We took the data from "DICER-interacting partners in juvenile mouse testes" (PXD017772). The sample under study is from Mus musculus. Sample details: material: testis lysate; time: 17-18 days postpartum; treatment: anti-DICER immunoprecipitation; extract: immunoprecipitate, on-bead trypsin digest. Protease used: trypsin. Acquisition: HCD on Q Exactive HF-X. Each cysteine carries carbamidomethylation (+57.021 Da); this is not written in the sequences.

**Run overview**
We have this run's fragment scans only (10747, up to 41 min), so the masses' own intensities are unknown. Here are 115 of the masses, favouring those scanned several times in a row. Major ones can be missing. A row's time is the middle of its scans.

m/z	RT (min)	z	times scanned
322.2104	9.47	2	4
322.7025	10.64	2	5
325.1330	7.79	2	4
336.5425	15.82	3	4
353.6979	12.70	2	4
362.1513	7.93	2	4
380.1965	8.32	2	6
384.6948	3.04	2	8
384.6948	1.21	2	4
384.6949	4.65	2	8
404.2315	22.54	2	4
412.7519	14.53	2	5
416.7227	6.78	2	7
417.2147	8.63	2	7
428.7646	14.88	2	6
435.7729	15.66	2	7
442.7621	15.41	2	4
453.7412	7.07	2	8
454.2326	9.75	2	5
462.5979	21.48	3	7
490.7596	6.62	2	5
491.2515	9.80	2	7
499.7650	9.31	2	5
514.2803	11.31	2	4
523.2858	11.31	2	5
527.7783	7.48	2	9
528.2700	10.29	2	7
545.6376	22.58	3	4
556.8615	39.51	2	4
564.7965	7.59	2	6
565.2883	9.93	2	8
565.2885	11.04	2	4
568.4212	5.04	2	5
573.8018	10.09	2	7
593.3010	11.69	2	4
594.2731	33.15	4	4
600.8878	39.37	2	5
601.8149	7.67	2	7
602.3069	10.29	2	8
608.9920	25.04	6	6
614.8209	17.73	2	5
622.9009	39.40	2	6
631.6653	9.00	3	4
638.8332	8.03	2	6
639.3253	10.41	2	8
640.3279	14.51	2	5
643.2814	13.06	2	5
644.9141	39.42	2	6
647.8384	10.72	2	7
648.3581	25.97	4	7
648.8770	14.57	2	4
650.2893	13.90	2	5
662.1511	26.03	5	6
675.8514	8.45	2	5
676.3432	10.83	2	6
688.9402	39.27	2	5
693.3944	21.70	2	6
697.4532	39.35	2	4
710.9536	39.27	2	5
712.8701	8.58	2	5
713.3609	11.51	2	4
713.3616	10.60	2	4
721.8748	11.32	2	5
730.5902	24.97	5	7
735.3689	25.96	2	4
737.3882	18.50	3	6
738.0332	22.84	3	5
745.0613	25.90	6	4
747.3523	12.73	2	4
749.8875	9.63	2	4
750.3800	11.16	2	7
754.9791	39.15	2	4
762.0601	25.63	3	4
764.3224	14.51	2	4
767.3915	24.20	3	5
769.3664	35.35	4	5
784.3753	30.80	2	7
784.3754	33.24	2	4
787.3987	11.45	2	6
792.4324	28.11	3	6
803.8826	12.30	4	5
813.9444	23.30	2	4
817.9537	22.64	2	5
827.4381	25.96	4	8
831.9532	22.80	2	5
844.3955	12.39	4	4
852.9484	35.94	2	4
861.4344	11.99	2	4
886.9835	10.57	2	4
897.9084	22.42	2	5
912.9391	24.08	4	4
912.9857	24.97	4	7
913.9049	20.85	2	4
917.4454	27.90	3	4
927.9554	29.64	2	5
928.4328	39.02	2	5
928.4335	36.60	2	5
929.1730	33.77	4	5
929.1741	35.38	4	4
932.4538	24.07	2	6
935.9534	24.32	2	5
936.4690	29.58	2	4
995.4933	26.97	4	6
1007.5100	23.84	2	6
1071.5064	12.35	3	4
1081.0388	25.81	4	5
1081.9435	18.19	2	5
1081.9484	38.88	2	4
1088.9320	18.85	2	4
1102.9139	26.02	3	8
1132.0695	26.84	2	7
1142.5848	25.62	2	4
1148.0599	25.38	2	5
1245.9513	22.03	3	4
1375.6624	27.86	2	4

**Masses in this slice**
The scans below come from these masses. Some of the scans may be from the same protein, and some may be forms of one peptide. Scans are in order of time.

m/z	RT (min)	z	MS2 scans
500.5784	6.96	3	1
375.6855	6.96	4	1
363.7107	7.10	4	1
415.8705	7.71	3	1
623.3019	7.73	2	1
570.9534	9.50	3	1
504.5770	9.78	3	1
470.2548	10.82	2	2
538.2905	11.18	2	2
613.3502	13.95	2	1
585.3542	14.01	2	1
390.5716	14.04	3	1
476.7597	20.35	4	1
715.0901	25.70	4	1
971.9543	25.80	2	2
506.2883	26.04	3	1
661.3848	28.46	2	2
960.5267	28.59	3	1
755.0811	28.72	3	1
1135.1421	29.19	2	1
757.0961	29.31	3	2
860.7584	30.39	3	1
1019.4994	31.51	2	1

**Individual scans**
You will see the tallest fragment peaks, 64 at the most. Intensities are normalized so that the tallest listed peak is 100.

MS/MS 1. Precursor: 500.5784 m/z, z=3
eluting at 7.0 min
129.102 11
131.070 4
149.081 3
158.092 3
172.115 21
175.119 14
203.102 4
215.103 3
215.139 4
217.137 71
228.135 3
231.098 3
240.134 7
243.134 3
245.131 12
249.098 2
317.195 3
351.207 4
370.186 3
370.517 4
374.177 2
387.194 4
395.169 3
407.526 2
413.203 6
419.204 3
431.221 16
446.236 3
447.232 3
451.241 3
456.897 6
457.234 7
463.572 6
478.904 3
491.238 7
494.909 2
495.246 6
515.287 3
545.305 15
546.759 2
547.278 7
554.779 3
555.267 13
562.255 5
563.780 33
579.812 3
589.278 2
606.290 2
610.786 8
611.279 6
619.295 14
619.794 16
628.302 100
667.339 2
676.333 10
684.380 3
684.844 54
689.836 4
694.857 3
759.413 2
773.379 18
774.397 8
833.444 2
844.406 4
Peak assignments: 175.12 [y(1)]; 545.31 [y(5)]; 351.21 [y(6)²⁺]; 431.22 [y(7)²⁺]; 563.78 [y(9)²⁺]; 628.30 [y(10)²⁺]; 419.20 [y(10)³⁺]; 684.84 [y(11)²⁺]; 456.90 [y(11)³⁺]; 245.13 [b(2)]; 374.18 [b(3)]; 562.26 [b(9)²⁺]; 158.09 [y(1)-NH3]; 684.38 [y(6)-NH3]; 844.41 [y(7)-NH3]; 491.24 [y(8)-NH3²⁺]; 554.78 [y(9)-H2O²⁺]; 555.27 [y(9)-NH3²⁺]; 619.30 [y(10)-H2O²⁺]; 619.79 [y(10)-NH3²⁺]; 676.33 [y(11)-NH3²⁺]; 217.14 [a(2)]; 494.91 [precursor-NH3³⁺]; 203.10 [TT internal]; 215.14 [LE-CO internal]; 243.13 [LE internal]; 395.17 [EQH internal]; 457.23 [y(11)³⁺ M+1]
Match: MLEQHCRPATTR
Probability: 99%
From: Nephrocystin-3 (Nphp3, Q7TNH6)

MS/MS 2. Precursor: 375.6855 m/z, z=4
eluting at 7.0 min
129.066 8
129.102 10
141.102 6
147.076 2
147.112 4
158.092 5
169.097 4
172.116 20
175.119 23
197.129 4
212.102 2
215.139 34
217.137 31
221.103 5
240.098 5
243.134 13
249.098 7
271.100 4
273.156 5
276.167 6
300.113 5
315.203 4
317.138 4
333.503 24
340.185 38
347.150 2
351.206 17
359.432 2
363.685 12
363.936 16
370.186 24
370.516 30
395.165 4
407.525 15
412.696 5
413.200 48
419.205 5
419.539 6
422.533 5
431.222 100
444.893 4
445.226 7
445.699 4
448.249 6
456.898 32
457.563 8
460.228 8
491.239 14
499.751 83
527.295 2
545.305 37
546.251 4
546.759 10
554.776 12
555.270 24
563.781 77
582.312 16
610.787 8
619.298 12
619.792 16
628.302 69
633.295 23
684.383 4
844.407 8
The same neutral mass as scan 1, in a different charge state and at about the same time. The peaks in common include that scan's y(1), y(5), y(6)²⁺, y(7)²⁺, y(9)²⁺, y(10)²⁺, y(10)³⁺ and y(11)³⁺.
Peak assignments: 175.12 [y(1)]; 276.17 [y(2)]; 448.25 [y(4)]; 545.31 [y(5)]; 273.16 [y(5)²⁺]; 351.21 [y(6)²⁺]; 431.22 [y(7)²⁺]; 499.75 [y(8)²⁺]; 333.50 [y(8)³⁺]; 563.78 [y(9)²⁺]; 628.30 [y(10)²⁺]; 419.21 [y(10)³⁺]; 456.90 [y(11)³⁺]; 158.09 [y(1)-NH3]; 527.30 [y(5)-H2O]; 684.38 [y(6)-NH3]; 844.41 [y(7)-NH3]; 491.24 [y(8)-NH3²⁺]; 554.78 [y(9)-H2O²⁺]; 555.27 [y(9)-NH3²⁺]; 619.30 [y(10)-H2O²⁺]; 619.79 [y(10)-NH3²⁺]; 217.14 [a(2)]; 141.10 [PA-CO internal]; 169.10 [PA internal]; 215.14 [LE-CO internal]; 243.13 [LE internal]; 317.14 [CR internal]; 395.17 [EQH internal]; 419.54 [y(10)³⁺ M+1]
Match: MLEQHCRPATTR
Probability: 99%
From: Nephrocystin-3 (Nphp3, Q7TNH6)

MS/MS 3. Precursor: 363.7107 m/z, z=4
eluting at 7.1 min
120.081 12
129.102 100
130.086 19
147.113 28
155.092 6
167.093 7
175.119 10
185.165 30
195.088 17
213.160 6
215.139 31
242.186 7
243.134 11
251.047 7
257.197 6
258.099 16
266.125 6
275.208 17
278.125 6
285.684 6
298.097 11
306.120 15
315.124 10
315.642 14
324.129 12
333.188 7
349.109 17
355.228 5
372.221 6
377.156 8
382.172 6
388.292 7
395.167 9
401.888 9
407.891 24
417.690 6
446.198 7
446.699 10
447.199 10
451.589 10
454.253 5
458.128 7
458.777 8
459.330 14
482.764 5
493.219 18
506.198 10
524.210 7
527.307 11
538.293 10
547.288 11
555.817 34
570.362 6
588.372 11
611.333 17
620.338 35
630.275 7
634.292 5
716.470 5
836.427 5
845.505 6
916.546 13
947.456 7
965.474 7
Peak assignments: 147.11 [y(1)]; 275.21 [y(2)]; 388.29 [y(3)]; 459.33 [y(4)]; 588.37 [y(5)]; 716.47 [y(6)]; 845.51 [y(7)]; 916.55 [y(8)]; 458.78 [y(8)²⁺]; 527.31 [y(9)²⁺]; 555.82 [y(10)²⁺]; 620.34 [y(11)²⁺]; 451.59 [y(12)³⁺]; 213.16 [b(2)]; 129.10 [y(1)-H2O]; 130.09 [y(1)-NH3]; 257.20 [y(2)-H2O]; 570.36 [y(5)-H2O]; 285.68 [y(5)-H2O²⁺]; 611.33 [y(11)-H2O²⁺]; 185.17 [a(2)]; 266.13 [GHA internal]; 306.12 [EGH-H2O internal]; 324.13 [EGH internal]; 395.17 [EGHA internal]
Match: VLEGHAEKEALKK
Probability: 99%
From: Lupus La protein homolog (Ssb, P32067)
Likely also present: HCCPGGFHCSAR/4 at m/z 362.15, with 175.12 [y(1)]; 298.10 [b(2)]; 333.19 [y(3)]; 458.13 [b(3)]; 493.22 [y(4)]; 630.28 [y(5)]

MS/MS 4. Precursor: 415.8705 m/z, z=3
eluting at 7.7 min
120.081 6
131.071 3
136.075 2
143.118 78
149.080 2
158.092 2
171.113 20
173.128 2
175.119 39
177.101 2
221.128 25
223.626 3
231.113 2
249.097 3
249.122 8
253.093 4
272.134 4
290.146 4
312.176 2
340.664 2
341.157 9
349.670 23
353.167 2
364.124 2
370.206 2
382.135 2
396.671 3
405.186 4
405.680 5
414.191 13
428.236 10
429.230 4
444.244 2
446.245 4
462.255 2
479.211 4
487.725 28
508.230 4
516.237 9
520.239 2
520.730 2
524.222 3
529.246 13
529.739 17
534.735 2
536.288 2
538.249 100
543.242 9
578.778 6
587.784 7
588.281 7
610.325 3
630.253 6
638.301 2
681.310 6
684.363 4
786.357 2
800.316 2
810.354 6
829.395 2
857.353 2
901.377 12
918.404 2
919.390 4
Peak assignments: 175.12 [y(1)]; 290.15 [y(2)]; 446.25 [y(3)]; 223.63 [y(3)²⁺]; 349.67 [y(5)²⁺]; 414.19 [y(6)²⁺]; 487.73 [y(7)²⁺]; 538.25 [y(8)²⁺]; 587.78 [y(9)²⁺]; 171.11 [b(2)]; 158.09 [y(1)-NH3]; 272.13 [y(2)-H2O]; 428.24 [y(3)-H2O]; 681.31 [y(5)-NH3]; 340.66 [y(5)-H2O²⁺]; 341.16 [y(5)-NH3²⁺]; 810.35 [y(6)-NH3]; 405.19 [y(6)-H2O²⁺]; 405.68 [y(6)-NH3²⁺]; 479.21 [y(7)-NH3²⁺]; 529.25 [y(8)-H2O²⁺]; 529.74 [y(8)-NH3²⁺]; 578.78 [y(9)-H2O²⁺]; 143.12 [a(2)]; 221.13 [TF-CO internal]; 231.11 [TF-H2O internal]; 249.12 [TF internal]; 253.09 [HD internal]; 364.12 [EHD-H2O internal]; 382.14 [EHD internal]; 524.22 [HDRD internal]; 120.08 [F immonium]; 588.28 [y(9)²⁺ M+1]
Match: AVTFEHDRDR
Probability: 99%
From: Nephrocystin-3 (Nphp3, Q7TNH6)

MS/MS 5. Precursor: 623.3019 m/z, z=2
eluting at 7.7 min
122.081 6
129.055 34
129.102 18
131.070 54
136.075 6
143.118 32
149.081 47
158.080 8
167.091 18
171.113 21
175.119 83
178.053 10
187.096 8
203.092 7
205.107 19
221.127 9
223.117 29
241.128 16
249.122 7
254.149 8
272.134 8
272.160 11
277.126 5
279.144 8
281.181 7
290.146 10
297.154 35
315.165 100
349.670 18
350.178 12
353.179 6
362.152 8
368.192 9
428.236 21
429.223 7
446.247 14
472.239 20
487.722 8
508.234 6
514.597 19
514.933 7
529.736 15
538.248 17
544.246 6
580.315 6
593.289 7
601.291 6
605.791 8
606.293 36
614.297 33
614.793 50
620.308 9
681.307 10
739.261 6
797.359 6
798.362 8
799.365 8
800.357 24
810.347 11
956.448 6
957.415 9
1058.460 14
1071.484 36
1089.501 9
Same neutral mass as scan 4, at another charge and at about the same time. Shared peaks include that scan's b(2), y(1), y(2), y(3), y(5)²⁺, y(7)²⁺ and y(8)²⁺.
Peak assignments: 175.12 [y(1)]; 290.15 [y(2)]; 446.25 [y(3)]; 349.67 [y(5)²⁺]; 487.72 [y(7)²⁺]; 538.25 [y(8)²⁺]; 171.11 [b(2)]; 272.16 [b(3)]; 800.36 [b(7)]; 956.45 [b(8)]; 1071.48 [b(9)]; 272.13 [y(2)-H2O]; 428.24 [y(3)-H2O]; 429.22 [y(3)-NH3]; 544.25 [y(4)-NH3]; 681.31 [y(5)-NH3]; 810.35 [y(6)-NH3]; 957.42 [y(7)-NH3]; 1058.46 [y(8)-NH3]; 529.74 [y(8)-NH3²⁺]; 254.15 [b(3)-H2O]; 143.12 [a(2)]; 614.30 [precursor-H2O²⁺]; 614.79 [precursor-NH3²⁺]; 221.13 [TF-CO internal]; 249.12 [TF internal]
Match: AVTFEHDRDR
Probability: 99%
From: Nephrocystin-3 (Nphp3, Q7TNH6)

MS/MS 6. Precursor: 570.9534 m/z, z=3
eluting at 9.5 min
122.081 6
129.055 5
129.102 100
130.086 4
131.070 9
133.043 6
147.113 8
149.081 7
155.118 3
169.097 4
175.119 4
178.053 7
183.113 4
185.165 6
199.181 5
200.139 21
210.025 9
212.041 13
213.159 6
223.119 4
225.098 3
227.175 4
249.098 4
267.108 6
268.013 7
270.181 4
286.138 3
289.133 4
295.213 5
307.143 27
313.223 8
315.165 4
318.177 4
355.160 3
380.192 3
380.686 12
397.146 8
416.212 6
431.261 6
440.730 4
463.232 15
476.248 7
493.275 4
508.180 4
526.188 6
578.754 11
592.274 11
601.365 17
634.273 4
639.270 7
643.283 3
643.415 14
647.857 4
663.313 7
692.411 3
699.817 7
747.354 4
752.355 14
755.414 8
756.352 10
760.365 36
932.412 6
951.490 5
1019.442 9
Peak assignments: 147.11 [y(1)]; 307.14 [y(2)]; 463.23 [y(4)]; 592.27 [y(5)]; 663.31 [y(6)]; 760.37 [y(7)]; 380.69 [y(7)²⁺]; 932.41 [y(9)]; 1019.44 [y(10)]; 578.75 [y(11)²⁺]; 699.82 [y(13)²⁺]; 200.14 [b(2)]; 313.22 [b(3)]; 692.41 [b(6)]; 951.49 [b(9)]; 476.25 [b(9)²⁺]; 129.10 [y(1)-H2O]; 130.09 [y(1)-NH3]; 289.13 [y(2)-H2O]; 634.27 [y(12)-H2O²⁺]; 747.35 [y(14)-H2O²⁺]; 183.11 [b(2)-NH3]; 295.21 [b(3)-H2O]; 286.14 [EGV internal]; 355.16 [PAEG internal]; 380.19 [IEH internal]; 397.15 [HSGD internal]; 493.28 [IIEH internal]; 133.04 [C(cam) immonium]
Match: AKIIEHSGDPAEGVCK
Probability: 99%
From: Nephrocystin-3 (Nphp3, Q7TNH6)

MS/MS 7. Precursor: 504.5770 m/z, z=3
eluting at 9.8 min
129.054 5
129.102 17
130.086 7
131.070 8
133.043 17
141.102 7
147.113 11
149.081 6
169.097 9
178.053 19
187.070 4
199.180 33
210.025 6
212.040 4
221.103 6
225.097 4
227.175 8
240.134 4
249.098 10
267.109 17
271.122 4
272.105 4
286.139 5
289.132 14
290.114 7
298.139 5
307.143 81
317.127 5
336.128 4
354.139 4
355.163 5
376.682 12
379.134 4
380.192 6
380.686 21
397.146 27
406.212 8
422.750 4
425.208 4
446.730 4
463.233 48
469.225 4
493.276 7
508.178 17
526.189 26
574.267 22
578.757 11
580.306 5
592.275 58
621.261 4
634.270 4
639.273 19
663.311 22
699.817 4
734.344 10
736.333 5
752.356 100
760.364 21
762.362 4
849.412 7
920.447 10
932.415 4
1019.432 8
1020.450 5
Relative to scan 6, the neutral mass is about 199.13 Da lighter. Shared peaks include scan 6's y(4), y(5), y(6), y(7), y(7)²⁺, y(9), y(11)²⁺ and y(13)²⁺. Moved by the same mass, divided by the ion's charge: scan 6's b(6) to 493.28 (b(4) here), b(9) to 752.36 (b(7) here), b(9)²⁺ to 376.68 (b(7)²⁺ here).
Peak assignments: 147.11 [y(1)]; 307.14 [y(2)]; 406.21 [y(3)]; 463.23 [y(4)]; 592.28 [y(5)]; 663.31 [y(6)]; 760.36 [y(7)]; 380.69 [y(7)²⁺]; 932.42 [y(9)]; 578.76 [y(11)²⁺]; 699.82 [y(13)²⁺]; 227.18 [b(2)]; 493.28 [b(4)]; 580.31 [b(5)]; 752.36 [b(7)]; 376.68 [b(7)²⁺]; 849.41 [b(8)]; 425.21 [b(8)²⁺]; 920.45 [b(9)]; 129.10 [y(1)-H2O]; 130.09 [y(1)-NH3]; 289.13 [y(2)-H2O]; 290.11 [y(2)-NH3]; 574.27 [y(5)-H2O]; 634.27 [y(12)-H2O²⁺]; 734.34 [b(7)-H2O]; 199.18 [a(2)]; 141.10 [PA-CO internal]; 169.10 [PA internal]; 187.07 [EG internal]; 225.10 [HS internal]; 249.10 [EH-H2O internal]; 267.11 [EH internal]; 286.14 [EGV internal]; 298.14 [PAE internal]; 317.13 [GVC internal]; 336.13 [EHS-H2O internal]; 354.14 [EHS internal]; 355.16 [PAEG internal]; 380.19 [IEH internal]; 397.15 [HSGD internal]; 133.04 [C(cam) immonium]
Match: IIEHSGDPAEGVCK
Probability: 99%
From: Nephrocystin-3 (Nphp3, Q7TNH6)

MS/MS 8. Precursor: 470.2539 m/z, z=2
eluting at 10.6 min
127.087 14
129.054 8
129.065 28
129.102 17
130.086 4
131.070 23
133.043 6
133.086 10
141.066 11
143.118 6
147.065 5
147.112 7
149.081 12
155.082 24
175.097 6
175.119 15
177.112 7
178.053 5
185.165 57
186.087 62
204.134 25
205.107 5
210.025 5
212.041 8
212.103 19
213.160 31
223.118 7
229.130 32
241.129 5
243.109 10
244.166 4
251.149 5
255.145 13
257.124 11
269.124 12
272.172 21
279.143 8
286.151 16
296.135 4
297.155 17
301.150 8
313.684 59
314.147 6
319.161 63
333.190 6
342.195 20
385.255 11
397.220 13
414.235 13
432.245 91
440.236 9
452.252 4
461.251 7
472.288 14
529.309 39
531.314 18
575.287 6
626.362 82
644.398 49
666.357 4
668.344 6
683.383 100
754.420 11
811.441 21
Peak assignments: 175.12 [y(1)]; 272.17 [y(2)]; 385.26 [y(3)]; 472.29 [y(4)]; 529.31 [y(5)]; 626.36 [y(6)]; 313.68 [y(6)²⁺]; 683.38 [y(7)]; 342.20 [y(7)²⁺]; 754.42 [y(8)]; 811.44 [y(9)]; 129.07 [b(2)]; 186.09 [b(3)]; 257.12 [b(4)]; 314.15 [b(5)]; 255.15 [y(2)-NH3]; 666.36 [y(7)-NH3]; 333.19 [y(7)-H2O²⁺]; 397.22 [y(9)-H2O²⁺]; 296.14 [b(5)-H2O]; 229.13 [a(4)]; 286.15 [a(5)]; 461.25 [precursor-H2O²⁺]; 127.09 [GP-CO internal]; 155.08 [GP internal]; 212.10 [GPG internal]; 452.25 [PGSLP internal]
Match: GAGAGPGSLPR
Probability: 99%
From: Nephrocystin-3 (Nphp3, Q7TNH6)

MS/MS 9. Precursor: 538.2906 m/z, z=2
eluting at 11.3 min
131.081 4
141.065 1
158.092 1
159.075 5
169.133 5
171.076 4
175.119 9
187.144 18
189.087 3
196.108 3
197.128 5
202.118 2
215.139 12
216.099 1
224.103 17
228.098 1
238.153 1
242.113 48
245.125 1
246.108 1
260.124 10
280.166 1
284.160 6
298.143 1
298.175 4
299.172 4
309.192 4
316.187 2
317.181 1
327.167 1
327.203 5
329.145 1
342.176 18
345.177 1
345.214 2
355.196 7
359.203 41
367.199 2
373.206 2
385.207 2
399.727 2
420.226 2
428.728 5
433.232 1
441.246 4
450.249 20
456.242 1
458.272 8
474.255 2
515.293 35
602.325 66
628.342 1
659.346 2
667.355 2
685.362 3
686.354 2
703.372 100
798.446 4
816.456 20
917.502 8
Peak assignments: 175.12 [y(1)]; 703.37 [y(6)]; 816.46 [y(7)]; 189.09 [b(2)]; 260.12 [b(3)]; 373.21 [b(4)]; 474.26 [b(5)]; 158.09 [y(1)-NH3]; 685.36 [y(6)-H2O]; 798.45 [y(7)-H2O]; 399.73 [y(7)-H2O²⁺]; 171.08 [b(2)-H2O]; 242.11 [b(3)-H2O]; 355.20 [b(4)-H2O]; 456.24 [b(5)-H2O]; 345.21 [a(4)]; 131.08 [SA-CO internal]; 141.07 [SA-H2O internal]; 159.08 [SA internal]; 187.14 [LT-CO internal]; 197.13 [LT-H2O internal]; 215.14 [LT internal]; 299.17 [QGL internal]
Match: TSALTQGLER
Probability: 99%
From: Ragulator complex protein LAMTOR4 (Lamtor4, Q8CF66)
Likely also present: TSTLASGVPSR/2 at m/z 538.29, with 359.20 [y(3)]; 458.27 [y(4)]; 515.29 [y(5)]; 602.33 [y(6)]

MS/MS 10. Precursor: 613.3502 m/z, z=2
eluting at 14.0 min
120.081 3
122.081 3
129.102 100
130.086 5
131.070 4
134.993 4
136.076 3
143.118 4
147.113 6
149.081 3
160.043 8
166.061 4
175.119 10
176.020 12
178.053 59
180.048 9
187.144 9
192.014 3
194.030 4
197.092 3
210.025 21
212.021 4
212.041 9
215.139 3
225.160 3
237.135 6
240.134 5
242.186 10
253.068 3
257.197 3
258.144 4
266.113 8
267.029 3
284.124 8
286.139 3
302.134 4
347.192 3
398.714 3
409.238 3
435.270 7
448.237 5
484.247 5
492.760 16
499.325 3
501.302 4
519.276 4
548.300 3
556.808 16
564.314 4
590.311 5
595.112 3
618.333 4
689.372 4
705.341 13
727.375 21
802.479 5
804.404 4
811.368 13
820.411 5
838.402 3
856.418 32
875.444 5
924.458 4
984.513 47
Peak assignments: 175.12 [y(1)]; 435.27 [y(3)]; 564.31 [y(4)]; 727.38 [y(5)]; 856.42 [y(6)]; 984.51 [y(7)]; 492.76 [y(7)²⁺]; 556.81 [y(8)²⁺]; 242.19 [b(2)]; 499.33 [b(4)]; 838.40 [y(6)-H2O]; 484.25 [y(7)-NH3²⁺]; 548.30 [y(8)-NH3²⁺]; 225.16 [b(2)-NH3]; 120.08 [F immonium]; 136.08 [Y immonium]
Match: LKKEYEIFR
Probability: 99%
From: Nephrocystin-3 (Nphp3, Q7TNH6)
Likely also present: TLKGETTTEAVDAATAEK/3 at m/z 612.65, with 147.11 [y(1)]; 215.14 [b(2)]; 347.19 [y(3)]; 448.24 [y(4)]; 519.28 [y(5)]; 590.31 [y(6)]; 705.34 [y(7)]; 804.40 [y(8)]; 875.44 [y(9)]

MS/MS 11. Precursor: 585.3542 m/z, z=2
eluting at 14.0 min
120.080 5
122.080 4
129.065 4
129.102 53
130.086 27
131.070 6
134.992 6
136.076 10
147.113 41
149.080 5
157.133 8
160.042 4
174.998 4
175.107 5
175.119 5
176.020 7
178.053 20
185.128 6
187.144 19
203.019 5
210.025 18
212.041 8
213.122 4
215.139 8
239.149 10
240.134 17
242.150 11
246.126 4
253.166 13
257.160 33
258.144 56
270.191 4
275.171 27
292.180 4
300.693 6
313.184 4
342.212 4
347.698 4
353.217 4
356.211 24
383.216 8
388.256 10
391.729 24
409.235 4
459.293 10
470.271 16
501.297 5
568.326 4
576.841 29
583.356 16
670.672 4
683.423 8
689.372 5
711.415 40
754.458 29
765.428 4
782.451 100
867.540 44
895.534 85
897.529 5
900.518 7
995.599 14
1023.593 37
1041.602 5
Peak assignments: 147.11 [y(1)]; 275.17 [y(2)]; 388.26 [y(3)]; 459.29 [y(4)]; 900.52 [y(8)]; 270.19 [b(2)]; 470.27 [b(4)]; 583.36 [b(5)]; 292.18 [b(5)²⁺]; 711.42 [b(6)]; 356.21 [b(6)²⁺]; 782.45 [b(7)]; 391.73 [b(7)²⁺]; 895.53 [b(8)]; 1023.59 [b(9)]; 129.10 [y(1)-H2O]; 130.09 [y(1)-NH3]; 257.16 [y(2)-H2O]; 258.14 [y(2)-NH3]; 253.17 [b(2)-NH3]; 347.70 [b(6)-NH3²⁺]; 765.43 [b(7)-NH3]; 383.22 [b(7)-NH3²⁺]; 683.42 [a(6)]; 754.46 [a(7)]; 867.54 [a(8)]; 995.60 [a(9)]; 576.84 [precursor-NH3²⁺]; 157.13 [AL-CO internal]; 185.13 [AL internal]; 242.15 [LQ internal]; 313.18 [LQA internal]
Match: LRAELQALQK
Probability: 99%
From: Nephrocystin-3 (Nphp3, Q7TNH6)

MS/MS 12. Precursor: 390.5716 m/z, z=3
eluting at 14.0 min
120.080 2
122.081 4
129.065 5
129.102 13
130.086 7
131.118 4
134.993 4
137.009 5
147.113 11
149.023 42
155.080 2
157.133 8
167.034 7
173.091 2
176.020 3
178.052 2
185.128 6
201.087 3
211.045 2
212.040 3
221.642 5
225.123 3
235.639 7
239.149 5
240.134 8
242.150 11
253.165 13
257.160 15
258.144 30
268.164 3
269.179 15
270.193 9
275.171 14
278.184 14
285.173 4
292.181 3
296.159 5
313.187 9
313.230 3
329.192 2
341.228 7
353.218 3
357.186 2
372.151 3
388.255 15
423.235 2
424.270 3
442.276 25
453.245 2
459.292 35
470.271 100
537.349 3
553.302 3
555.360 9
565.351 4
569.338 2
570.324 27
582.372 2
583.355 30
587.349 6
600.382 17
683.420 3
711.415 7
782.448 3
Same neutral mass as scan 11, at another charge and at about the same time. Shared peaks include scan 11's b(5), b(5)²⁺, b(6), b(7), y(1), y(2), y(3) and y(4).
Peak assignments: 147.11 [y(1)]; 275.17 [y(2)]; 388.26 [y(3)]; 459.29 [y(4)]; 587.35 [y(5)]; 270.19 [b(2)]; 341.23 [b(3)]; 470.27 [b(4)]; 235.64 [b(4)²⁺]; 583.36 [b(5)]; 292.18 [b(5)²⁺]; 711.42 [b(6)]; 782.45 [b(7)]; 129.10 [y(1)-H2O]; 130.09 [y(1)-NH3]; 257.16 [y(2)-H2O]; 258.14 [y(2)-NH3]; 570.32 [y(5)-NH3]; 253.17 [b(2)-NH3]; 453.25 [b(4)-NH3]; 313.23 [a(3)]; 442.28 [a(4)]; 555.36 [a(5)]; 683.42 [a(6)]; 157.13 [AL-CO internal]; 173.09 [AE-CO internal]; 185.13 [AL internal]; 201.09 [AE internal]; 242.15 [LQ internal]; 313.19 [LQA internal]; 357.19 [RAE internal]
Match: LRAELQALQK
Probability: 99%
From: Nephrocystin-3 (Nphp3, Q7TNH6)

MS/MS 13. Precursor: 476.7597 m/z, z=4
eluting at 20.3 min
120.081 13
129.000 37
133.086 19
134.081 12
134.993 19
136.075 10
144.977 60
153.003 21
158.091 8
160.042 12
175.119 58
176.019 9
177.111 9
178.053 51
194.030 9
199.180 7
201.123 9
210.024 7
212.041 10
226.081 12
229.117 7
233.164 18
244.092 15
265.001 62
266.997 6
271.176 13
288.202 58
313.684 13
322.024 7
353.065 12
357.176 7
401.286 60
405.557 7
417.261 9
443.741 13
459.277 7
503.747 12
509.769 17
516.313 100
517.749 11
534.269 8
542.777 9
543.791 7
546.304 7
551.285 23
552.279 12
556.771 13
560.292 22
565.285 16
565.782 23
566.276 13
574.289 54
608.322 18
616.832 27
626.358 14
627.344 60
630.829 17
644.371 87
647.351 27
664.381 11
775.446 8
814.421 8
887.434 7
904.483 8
Peak assignments: 175.12 [y(1)]; 288.20 [y(2)]; 401.29 [y(3)]; 516.31 [y(4)]; 644.37 [y(5)]; 417.26 [b(3)]; 546.30 [b(4)]; 647.35 [b(5)]; 775.45 [b(6)]; 904.48 [b(7)]; 509.77 [b(8)²⁺]; 574.29 [b(9)²⁺]; 630.83 [b(10)²⁺]; 158.09 [y(1)-NH3]; 271.18 [y(2)-NH3]; 626.36 [y(5)-H2O]; 627.34 [y(5)-NH3]; 313.68 [y(5)-H2O²⁺]; 443.74 [b(7)-H2O²⁺]; 565.29 [b(9)-H2O²⁺]; 233.16 [a(2)]; 201.12 [DL-CO internal]; 226.08 [EN-H2O internal]; 229.12 [DL internal]; 244.09 [EN internal]; 357.18 [NEI internal]; 534.27 [FRET internal]; 120.08 [F immonium]
Match: IFRETKENEIQDLLR
Probability: 99%
From: Nephrocystin-3 (Nphp3, Q7TNH6)

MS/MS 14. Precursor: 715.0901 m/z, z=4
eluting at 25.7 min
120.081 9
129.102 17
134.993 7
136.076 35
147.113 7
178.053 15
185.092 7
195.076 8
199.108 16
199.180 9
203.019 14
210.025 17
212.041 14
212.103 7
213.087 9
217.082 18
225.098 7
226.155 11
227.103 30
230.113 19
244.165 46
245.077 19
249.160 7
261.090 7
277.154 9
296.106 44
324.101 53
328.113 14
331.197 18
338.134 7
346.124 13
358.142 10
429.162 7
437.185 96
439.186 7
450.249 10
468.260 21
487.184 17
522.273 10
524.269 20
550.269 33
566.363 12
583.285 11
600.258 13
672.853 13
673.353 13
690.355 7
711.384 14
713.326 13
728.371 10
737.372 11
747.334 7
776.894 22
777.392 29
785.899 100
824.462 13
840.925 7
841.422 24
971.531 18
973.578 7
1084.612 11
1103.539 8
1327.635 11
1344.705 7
Peak assignments: 147.11 [y(1)]; 244.17 [y(2)]; 331.20 [y(3)]; 468.26 [y(4)]; 583.29 [y(5)]; 711.38 [y(6)]; 824.46 [y(7)]; 971.53 [y(8)]; 1084.61 [y(9)]; 1344.71 [y(11)]; 672.85 [y(11)²⁺]; 737.37 [y(12)²⁺]; 785.90 [y(13)²⁺]; 524.27 [y(13)³⁺]; 324.10 [b(2)]; 437.19 [b(3)]; 550.27 [b(4)]; 713.33 [b(5)]; 129.10 [y(1)-H2O]; 226.16 [y(2)-H2O]; 450.25 [y(4)-H2O]; 728.37 [y(12)-H2O²⁺]; 776.89 [y(13)-H2O²⁺]; 777.39 [y(13)-NH3²⁺]; 840.93 [y(14)-H2O²⁺]; 841.42 [y(14)-NH3²⁺]; 296.11 [a(2)]; 522.27 [a(4)]; 185.09 [SP internal]; 199.11 [PE-CO internal]; 212.10 [TQ-H2O internal]; 217.08 [TD internal]; 225.10 [HS internal]; 227.10 [PE internal]; 230.11 [TQ internal]; 245.08 [DE internal]; 249.16 [YL-CO internal]; 261.09 [EM internal]; 277.15 [YL internal]; 328.11 [TDE-H2O internal]; 346.12 [TDE internal]; 358.14 [PEM internal]; 487.18 [PEME internal]; 747.33 [PEMELF internal]; 120.08 [F immonium]; 136.08 [Y immonium]; 673.35 [y(11)²⁺ M+1]
Match: CYLIYTDETQPEMELFLKDHSPK
Probability: 99%
From: Nephrocystin-3 (Nphp3, Q7TNH6)

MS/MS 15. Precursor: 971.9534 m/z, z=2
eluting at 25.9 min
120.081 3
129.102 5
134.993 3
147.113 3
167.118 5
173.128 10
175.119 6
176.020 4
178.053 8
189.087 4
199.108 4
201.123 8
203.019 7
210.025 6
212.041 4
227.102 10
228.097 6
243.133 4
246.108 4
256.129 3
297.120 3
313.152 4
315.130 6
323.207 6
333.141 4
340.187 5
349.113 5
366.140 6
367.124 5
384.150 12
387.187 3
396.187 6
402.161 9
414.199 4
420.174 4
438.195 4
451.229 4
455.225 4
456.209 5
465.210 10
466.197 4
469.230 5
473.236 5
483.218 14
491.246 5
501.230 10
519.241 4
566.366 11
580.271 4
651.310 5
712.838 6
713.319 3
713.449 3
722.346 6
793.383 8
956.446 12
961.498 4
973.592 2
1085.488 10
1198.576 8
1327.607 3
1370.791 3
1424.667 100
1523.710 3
Peak assignments: 175.12 [y(1)]; 451.23 [y(3)]; 580.27 [y(4)]; 651.31 [y(5)]; 722.35 [y(6)]; 793.38 [y(7)]; 956.45 [y(8)]; 1085.49 [y(9)]; 1198.58 [y(10)]; 1327.61 [y(11)]; 1424.67 [y(12)]; 712.84 [y(12)²⁺]; 189.09 [b(2)]; 246.11 [b(3)]; 333.14 [b(4)]; 420.17 [b(5)]; 519.24 [b(6)]; 228.10 [b(3)-H2O]; 315.13 [b(4)-H2O]; 402.16 [b(5)-H2O]; 501.23 [b(6)-H2O]; 491.25 [a(6)]; 199.11 [PE-CO internal]; 227.10 [PE internal]; 243.13 [EL internal]; 340.19 [PEL internal]; 469.23 [PELE internal]; 120.08 [F immonium]
Match: STGSSVPELEYAAAEFER
Probability: 99%
From: Nephrocystin-3 (Nphp3, Q7TNH6)

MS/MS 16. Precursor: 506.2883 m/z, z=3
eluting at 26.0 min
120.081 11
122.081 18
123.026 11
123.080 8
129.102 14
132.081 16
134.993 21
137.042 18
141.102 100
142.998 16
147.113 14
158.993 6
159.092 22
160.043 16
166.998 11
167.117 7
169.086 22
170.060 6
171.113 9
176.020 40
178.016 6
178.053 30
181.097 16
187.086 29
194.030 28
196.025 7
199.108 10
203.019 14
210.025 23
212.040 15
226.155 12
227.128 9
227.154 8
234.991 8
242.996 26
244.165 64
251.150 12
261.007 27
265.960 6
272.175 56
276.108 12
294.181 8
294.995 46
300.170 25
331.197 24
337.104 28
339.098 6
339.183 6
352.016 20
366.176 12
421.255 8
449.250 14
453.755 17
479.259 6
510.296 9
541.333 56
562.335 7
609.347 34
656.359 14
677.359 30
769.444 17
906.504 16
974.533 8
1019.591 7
Peak assignments: 147.11 [y(1)]; 244.17 [y(2)]; 331.20 [y(3)]; 541.33 [y(5)]; 656.36 [y(6)]; 769.44 [y(7)]; 906.50 [y(8)]; 453.76 [y(8)²⁺]; 1019.59 [y(9)]; 510.30 [y(9)²⁺]; 609.35 [y(11)²⁺]; 300.17 [b(2)]; 129.10 [y(1)-H2O]; 226.16 [y(2)-H2O]; 272.18 [a(2)]; 366.18 [HLD internal]; 449.25 [PTLH internal]; 479.26 [LHLD internal]; 562.34 [PTLHL internal]; 677.36 [PTLHLD internal]; 159.09 [W immonium]
Match: LWPTLHLDPLSPK
Probability: 99%
From: Nephrocystin-3 (Nphp3, Q7TNH6)

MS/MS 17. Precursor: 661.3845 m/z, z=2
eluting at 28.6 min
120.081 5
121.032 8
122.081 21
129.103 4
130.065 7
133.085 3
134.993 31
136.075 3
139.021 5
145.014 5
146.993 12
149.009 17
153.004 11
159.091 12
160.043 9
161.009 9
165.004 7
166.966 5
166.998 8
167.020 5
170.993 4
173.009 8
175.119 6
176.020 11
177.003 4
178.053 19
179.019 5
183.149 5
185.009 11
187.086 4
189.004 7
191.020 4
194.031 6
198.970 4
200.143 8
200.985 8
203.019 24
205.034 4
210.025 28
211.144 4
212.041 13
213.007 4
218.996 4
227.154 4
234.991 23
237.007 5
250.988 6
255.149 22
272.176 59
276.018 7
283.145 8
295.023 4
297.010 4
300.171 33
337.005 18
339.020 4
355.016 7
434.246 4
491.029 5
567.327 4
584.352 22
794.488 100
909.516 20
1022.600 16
Peak assignments: 175.12 [y(1)]; 584.35 [y(5)]; 794.49 [y(7)]; 909.52 [y(8)]; 1022.60 [y(9)]; 300.17 [b(2)]; 567.33 [y(5)-NH3]; 272.18 [a(2)]; 159.09 [W immonium]
Match: WLIDPLPVNVR
Probability: 99%
From: Nephrocystin-3 (Nphp3, Q7TNH6)

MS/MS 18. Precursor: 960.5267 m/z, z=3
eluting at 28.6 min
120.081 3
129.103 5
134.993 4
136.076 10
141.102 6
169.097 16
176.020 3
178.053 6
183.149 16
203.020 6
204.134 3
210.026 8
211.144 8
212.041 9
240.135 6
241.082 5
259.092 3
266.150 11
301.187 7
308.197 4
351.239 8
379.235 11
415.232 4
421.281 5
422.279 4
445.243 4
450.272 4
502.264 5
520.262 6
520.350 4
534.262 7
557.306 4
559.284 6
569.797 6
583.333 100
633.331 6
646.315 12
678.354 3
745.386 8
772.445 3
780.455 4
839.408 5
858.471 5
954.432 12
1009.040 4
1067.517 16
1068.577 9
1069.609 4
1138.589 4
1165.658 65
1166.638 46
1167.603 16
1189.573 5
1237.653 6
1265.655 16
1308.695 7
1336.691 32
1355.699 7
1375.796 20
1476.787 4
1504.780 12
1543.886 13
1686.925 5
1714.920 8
Peak assignments: 204.13 [y(2)]; 445.24 [y(5)]; 502.26 [y(6)]; 559.28 [y(7)]; 646.32 [y(8)]; 745.39 [y(9)]; 858.47 [y(10)]; 1165.66 [y(13)]; 583.33 [y(13)²⁺]; 1375.80 [y(15)]; 1543.89 [y(17)]; 772.45 [y(17)²⁺]; 839.41 [b(6)]; 954.43 [b(7)]; 1067.52 [b(8)]; 534.26 [b(8)²⁺]; 1265.66 [b(10)]; 633.33 [b(10)²⁺]; 1336.69 [b(11)]; 1504.78 [b(13)]; 1714.92 [b(15)]; 129.10 [y(1)-H2O]; 1237.65 [a(10)]; 1308.70 [a(11)]; 1476.79 [a(13)]; 1686.93 [a(15)]; 141.10 [AP-CO internal]; 169.10 [AP internal]; 183.15 [PI-CO internal]; 211.14 [PI internal]; 240.14 [APA internal]; 266.15 [PAP internal]; 308.20 [PIP internal]; 379.24 [PAPI internal]; 421.28 [IPPL internal]; 520.35 [PPLLV internal]; 136.08 [Y immonium]
Match: YYQRLDDLVVAPAPIPPLLVSGGPGSGK
Probability: 99%
From: Nephrocystin-3 (Nphp3, Q7TNH6)

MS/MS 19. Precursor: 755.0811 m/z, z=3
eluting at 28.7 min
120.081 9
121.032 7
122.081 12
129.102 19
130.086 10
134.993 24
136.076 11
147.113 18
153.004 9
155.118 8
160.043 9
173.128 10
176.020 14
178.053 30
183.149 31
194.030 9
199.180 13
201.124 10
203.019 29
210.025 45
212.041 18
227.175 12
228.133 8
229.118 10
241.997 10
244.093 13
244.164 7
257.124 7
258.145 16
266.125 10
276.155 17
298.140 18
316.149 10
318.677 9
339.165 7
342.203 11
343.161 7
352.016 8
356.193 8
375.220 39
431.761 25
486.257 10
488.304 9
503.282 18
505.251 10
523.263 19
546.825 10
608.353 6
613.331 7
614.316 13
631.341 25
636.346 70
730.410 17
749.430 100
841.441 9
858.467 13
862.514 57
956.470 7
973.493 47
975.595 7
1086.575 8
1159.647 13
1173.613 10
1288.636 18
Peak assignments: 147.11 [y(1)]; 276.16 [y(2)]; 375.22 [y(3)]; 503.28 [y(4)]; 631.34 [y(5)]; 730.41 [y(6)]; 858.47 [y(7)]; 973.49 [y(8)]; 1086.58 [y(9)]; 1173.61 [y(10)]; 1288.64 [y(11)]; 266.13 [b(2)]; 523.26 [b(5)]; 636.35 [b(6)]; 318.68 [b(6)²⁺]; 749.43 [b(7)]; 862.51 [b(8)]; 431.76 [b(8)²⁺]; 975.60 [b(9)]; 488.30 [b(9)²⁺]; 129.10 [y(1)-H2O]; 130.09 [y(1)-NH3]; 258.15 [y(2)-H2O]; 486.26 [y(4)-NH3]; 613.33 [y(5)-H2O]; 614.32 [y(5)-NH3]; 841.44 [y(7)-NH3]; 956.47 [y(8)-NH3]; 505.25 [b(5)-H2O]; 1159.65 [b(11)-H2O]; 608.35 [a(6)]; 173.13 [SI-CO internal]; 199.18 [II-CO internal]; 201.12 [SI internal]; 227.18 [II internal]; 228.13 [QV internal]; 229.12 [ID internal]; 244.09 [DQ internal]; 257.12 [QQ internal]; 298.14 [IDS-H2O internal]; 316.15 [IDS internal]; 342.20 [IID internal]; 343.16 [DQV internal]; 356.19 [QVQ internal]
Match: HQGSIIIIIDSIDQVQQVEK
Probability: 99%
From: Nephrocystin-3 (Nphp3, Q7TNH6)

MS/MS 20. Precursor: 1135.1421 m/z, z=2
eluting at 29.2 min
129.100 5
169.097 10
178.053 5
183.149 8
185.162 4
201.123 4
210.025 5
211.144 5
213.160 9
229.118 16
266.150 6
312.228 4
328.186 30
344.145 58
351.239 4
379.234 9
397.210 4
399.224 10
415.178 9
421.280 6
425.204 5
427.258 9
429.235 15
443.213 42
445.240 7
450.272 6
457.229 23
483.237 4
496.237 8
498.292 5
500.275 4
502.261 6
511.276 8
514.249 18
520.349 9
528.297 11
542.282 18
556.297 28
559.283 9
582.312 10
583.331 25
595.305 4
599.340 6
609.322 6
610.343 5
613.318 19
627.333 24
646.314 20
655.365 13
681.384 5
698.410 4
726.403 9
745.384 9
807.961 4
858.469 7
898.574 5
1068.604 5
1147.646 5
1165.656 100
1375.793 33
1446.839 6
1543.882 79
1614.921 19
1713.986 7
Compared with scan 18, the neutral mass is about 610.29 Da lighter. The peaks in common include scan 18's y(7), y(8), y(9), y(10), y(13), y(13)²⁺, y(15) and y(17). Moved by the same mass: that scan's b(6) to 229.12 (b(2) here), b(7) to 344.15 (b(3) here), b(8) to 457.23 (b(4) here), b(10) to 655.37 (b(6) here), b(11) to 726.40 (b(7) here).
Peak assignments: 445.24 [y(5)]; 502.26 [y(6)]; 559.28 [y(7)]; 646.31 [y(8)]; 745.38 [y(9)]; 858.47 [y(10)]; 1068.60 [y(12)]; 1165.66 [y(13)]; 583.33 [y(13)²⁺]; 1375.79 [y(15)]; 1446.84 [y(16)]; 1543.88 [y(17)]; 1614.92 [y(18)]; 807.96 [y(18)²⁺]; 1713.99 [y(19)]; 229.12 [b(2)]; 344.15 [b(3)]; 457.23 [b(4)]; 556.30 [b(5)]; 655.37 [b(6)]; 726.40 [b(7)]; 1147.65 [y(13)-H2O]; 201.12 [a(2)]; 429.24 [a(4)]; 698.41 [a(7)]; 169.10 [AP internal]; 183.15 [PI-CO internal]; 211.14 [PI internal]; 213.16 [LV internal]; 266.15 [PAP internal]; 312.23 [LVV internal]; 328.19 [DLV internal]; 379.23 [PAPI internal]; 421.28 [IPPL internal]; 427.26 [DLVV internal]; 443.21 [DDLV internal]; 520.35 [PPLLV internal]
Match: LDDLVVAPAPIPPLLVSGGPGSGK
Probability: 99%
From: Nephrocystin-3 (Nphp3, Q7TNH6)

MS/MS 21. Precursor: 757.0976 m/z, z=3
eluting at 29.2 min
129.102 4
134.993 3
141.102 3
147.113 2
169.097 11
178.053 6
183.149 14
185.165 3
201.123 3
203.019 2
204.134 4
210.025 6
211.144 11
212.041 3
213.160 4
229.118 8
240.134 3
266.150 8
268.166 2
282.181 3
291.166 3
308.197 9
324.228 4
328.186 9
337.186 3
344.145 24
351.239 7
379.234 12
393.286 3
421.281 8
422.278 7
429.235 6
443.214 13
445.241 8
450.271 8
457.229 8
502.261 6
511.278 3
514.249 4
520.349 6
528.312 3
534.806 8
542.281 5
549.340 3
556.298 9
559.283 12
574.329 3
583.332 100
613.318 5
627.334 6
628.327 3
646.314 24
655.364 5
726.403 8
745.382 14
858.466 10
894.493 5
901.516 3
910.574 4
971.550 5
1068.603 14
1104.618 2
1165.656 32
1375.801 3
The same neutral mass as scan 20, at another charge and at about the same time. Recurring here: that scan's y(7), y(8), y(9), y(10), y(12), y(13), y(13)²⁺ and y(15).
Peak assignments: 147.11 [y(1)]; 204.13 [y(2)]; 291.17 [y(3)]; 445.24 [y(5)]; 502.26 [y(6)]; 559.28 [y(7)]; 646.31 [y(8)]; 745.38 [y(9)]; 858.47 [y(10)]; 971.55 [y(11)]; 1068.60 [y(12)]; 534.81 [y(12)²⁺]; 1165.66 [y(13)]; 583.33 [y(13)²⁺]; 1375.80 [y(15)]; 229.12 [b(2)]; 344.15 [b(3)]; 457.23 [b(4)]; 556.30 [b(5)]; 655.36 [b(6)]; 726.40 [b(7)]; 894.49 [b(9)]; 129.10 [y(1)-H2O]; 574.33 [y(13)-H2O²⁺]; 201.12 [a(2)]; 429.24 [a(4)]; 141.10 [AP-CO internal]; 169.10 [AP internal]; 183.15 [PI-CO internal]; 185.17 [LV-CO internal]; 211.14 [PI internal]; 213.16 [LV internal]; 240.13 [APA internal]; 266.15 [PAP internal]; 268.17 [VAP internal]; 282.18 [API internal]; 308.20 [PIP internal]; 324.23 [PLL internal]; 328.19 [DLV internal]; 337.19 [APAP internal]; 379.23 [PAPI internal]; 421.28 [IPPL internal]; 443.21 [DDLV internal]; 520.35 [PPLLV internal]
Match: LDDLVVAPAPIPPLLVSGGPGSGK
Probability: 99%
From: Nephrocystin-3 (Nphp3, Q7TNH6)

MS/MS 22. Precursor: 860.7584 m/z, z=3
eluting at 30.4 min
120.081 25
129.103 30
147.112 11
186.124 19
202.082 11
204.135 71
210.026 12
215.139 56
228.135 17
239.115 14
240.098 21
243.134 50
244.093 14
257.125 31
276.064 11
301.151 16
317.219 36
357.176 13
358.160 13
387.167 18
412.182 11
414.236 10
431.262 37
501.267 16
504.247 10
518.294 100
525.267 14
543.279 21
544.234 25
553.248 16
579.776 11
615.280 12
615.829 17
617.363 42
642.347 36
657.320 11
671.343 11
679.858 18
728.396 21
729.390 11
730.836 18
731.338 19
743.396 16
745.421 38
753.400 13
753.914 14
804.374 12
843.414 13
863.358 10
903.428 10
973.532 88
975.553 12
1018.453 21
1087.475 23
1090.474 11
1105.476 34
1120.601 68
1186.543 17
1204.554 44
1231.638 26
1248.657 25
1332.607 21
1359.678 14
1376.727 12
Peak assignments: 147.11 [y(1)]; 204.14 [y(2)]; 317.22 [y(3)]; 431.26 [y(4)]; 518.29 [y(5)]; 617.36 [y(6)]; 745.42 [y(7)]; 973.53 [y(9)]; 1120.60 [y(10)]; 1248.66 [y(11)]; 1376.73 [y(12)]; 243.13 [b(2)]; 358.16 [b(3)]; 543.28 [b(5)]; 642.35 [b(6)]; 743.40 [b(7)]; 903.43 [b(8)]; 1018.45 [b(9)]; 1105.48 [b(10)]; 553.25 [b(10)²⁺]; 1204.55 [b(11)]; 1332.61 [b(12)]; 730.84 [b(13)²⁺]; 804.37 [b(14)²⁺]; 129.10 [y(1)-H2O]; 186.12 [y(2)-H2O]; 414.24 [y(4)-NH3]; 501.27 [y(5)-NH3]; 728.40 [y(7)-NH3]; 843.41 [y(8)-NH3]; 1231.64 [y(11)-NH3]; 615.83 [y(11)-H2O²⁺]; 679.86 [y(12)-H2O²⁺]; 729.39 [y(13)-H2O²⁺]; 525.27 [b(5)-H2O]; 1087.48 [b(10)-H2O]; 1186.54 [b(11)-H2O]; 215.14 [a(2)]; 202.08 [SN internal]; 228.14 [VQ internal]; 244.09 [DQ internal]; 257.13 [QQ internal]; 276.06 [CD internal]; 301.15 [DGK internal]; 357.18 [LDQ internal]; 504.25 [QFLD internal]; 120.08 [F immonium]; 731.34 [b(13)²⁺ M+1]
Match: LEDGKVTCDSVQQFLDQVSNLGK
Probability: 99%
From: Nephrocystin-3 (Nphp3, Q7TNH6)

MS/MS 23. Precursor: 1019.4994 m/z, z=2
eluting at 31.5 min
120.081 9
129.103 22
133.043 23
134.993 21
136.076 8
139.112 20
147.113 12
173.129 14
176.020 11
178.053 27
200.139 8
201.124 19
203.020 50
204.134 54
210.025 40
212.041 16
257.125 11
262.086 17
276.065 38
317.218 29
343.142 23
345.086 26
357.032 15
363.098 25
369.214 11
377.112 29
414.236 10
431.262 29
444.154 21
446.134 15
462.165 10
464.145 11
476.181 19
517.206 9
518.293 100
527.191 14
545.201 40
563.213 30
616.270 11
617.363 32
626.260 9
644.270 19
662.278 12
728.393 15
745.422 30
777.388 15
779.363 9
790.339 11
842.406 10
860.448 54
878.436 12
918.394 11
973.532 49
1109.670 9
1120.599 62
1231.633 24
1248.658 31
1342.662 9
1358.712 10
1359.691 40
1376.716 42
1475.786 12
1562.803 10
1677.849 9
Relative to scan 22, the neutral mass is about 542.27 Da lighter. Recurring here: that scan's y(4), y(5), y(6), y(7), y(9), y(10), y(11) and y(12). Moved by the same mass: that scan's b(7) to 201.12 (b(2) here), b(9) to 476.18 (b(4) here), b(10) to 563.21 (b(5) here), b(11) to 662.28 (b(6) here), b(12) to 790.34 (b(7) here).
Peak assignments: 147.11 [y(1)]; 204.13 [y(2)]; 317.22 [y(3)]; 431.26 [y(4)]; 518.29 [y(5)]; 617.36 [y(6)]; 745.42 [y(7)]; 860.45 [y(8)]; 973.53 [y(9)]; 1120.60 [y(10)]; 1248.66 [y(11)]; 1376.72 [y(12)]; 1475.79 [y(13)]; 1677.85 [y(15)]; 201.12 [b(2)]; 476.18 [b(4)]; 563.21 [b(5)]; 662.28 [b(6)]; 790.34 [b(7)]; 918.39 [b(8)]; 129.10 [y(1)-H2O]; 414.24 [y(4)-NH3]; 728.39 [y(7)-NH3]; 1231.63 [y(11)-NH3]; 1358.71 [y(12)-H2O]; 1359.69 [y(12)-NH3]; 343.14 [b(3)-H2O]; 545.20 [b(5)-H2O]; 644.27 [b(6)-H2O]; 173.13 [a(2)]; 257.13 [QQ internal]; 262.09 [TC internal]; 276.07 [CD internal]; 345.09 [CDS-H2O internal]; 363.10 [CDS internal]; 377.11 [TCD internal]; 462.17 [CDSV internal]; 464.15 [TCDS internal]; 120.08 [F immonium]; 133.04 [C(cam) immonium]
Match: VTCDSVQQFLDQVSNLGK
Probability: 99%
From: Nephrocystin-3 (Nphp3, Q7TNH6)

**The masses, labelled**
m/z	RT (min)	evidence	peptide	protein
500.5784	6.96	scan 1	MLEQHCRPATTR	Nphp3
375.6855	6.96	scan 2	MLEQHCRPATTR	Nphp3
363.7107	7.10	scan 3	VLEGHAEKEALKK	Ssb
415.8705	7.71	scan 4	AVTFEHDRDR	Nphp3
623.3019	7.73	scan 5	AVTFEHDRDR	Nphp3
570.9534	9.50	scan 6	AKIIEHSGDPAEGVCK	Nphp3
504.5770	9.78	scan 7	IIEHSGDPAEGVCK	Nphp3
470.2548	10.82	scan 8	GAGAGPGSLPR	Nphp3
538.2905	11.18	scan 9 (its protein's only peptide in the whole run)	TSALTQGLER	Lamtor4 (rests on one peptide)
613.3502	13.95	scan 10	LKKEYEIFR	Nphp3
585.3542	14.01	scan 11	LRAELQALQK	Nphp3
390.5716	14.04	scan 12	LRAELQALQK	Nphp3
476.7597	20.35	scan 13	IFRETKENEIQDLLR	Nphp3
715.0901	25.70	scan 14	CYLIYTDETQPEMELFLKDHSPK	Nphp3
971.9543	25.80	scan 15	STGSSVPELEYAAAEFER	Nphp3
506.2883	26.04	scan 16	LWPTLHLDPLSPK	Nphp3
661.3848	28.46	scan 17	WLIDPLPVNVR	Nphp3
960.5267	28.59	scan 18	YYQRLDDLVVAPAPIPPLLVSGGPGSGK	Nphp3
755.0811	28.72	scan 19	HQGSIIIIIDSIDQVQQVEK	Nphp3
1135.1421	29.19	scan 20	LDDLVVAPAPIPPLLVSGGPGSGK	Nphp3
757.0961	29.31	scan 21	LDDLVVAPAPIPPLLVSGGPGSGK	Nphp3
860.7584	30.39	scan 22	LEDGKVTCDSVQQFLDQVSNLGK	Nphp3
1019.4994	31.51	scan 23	VTCDSVQQFLDQVSNLGK	Nphp3

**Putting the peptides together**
- Scans 1, 2, 4, 5, 6, 7, 8, 10, 11, 12, 13, 14, 15, 16, 17, 18, 19, 20, 21, 22 and 23: 17 peptides of Nephrocystin-3 (Nphp3, Q7TNH6). These scans cover residues 48-58, 72-98, 122-131, 154-163, 170-184, 298-320, 394-416, 420-435, 505-532, 610-629, 633-643, 659-671 and 695-706 of its 1325 residues.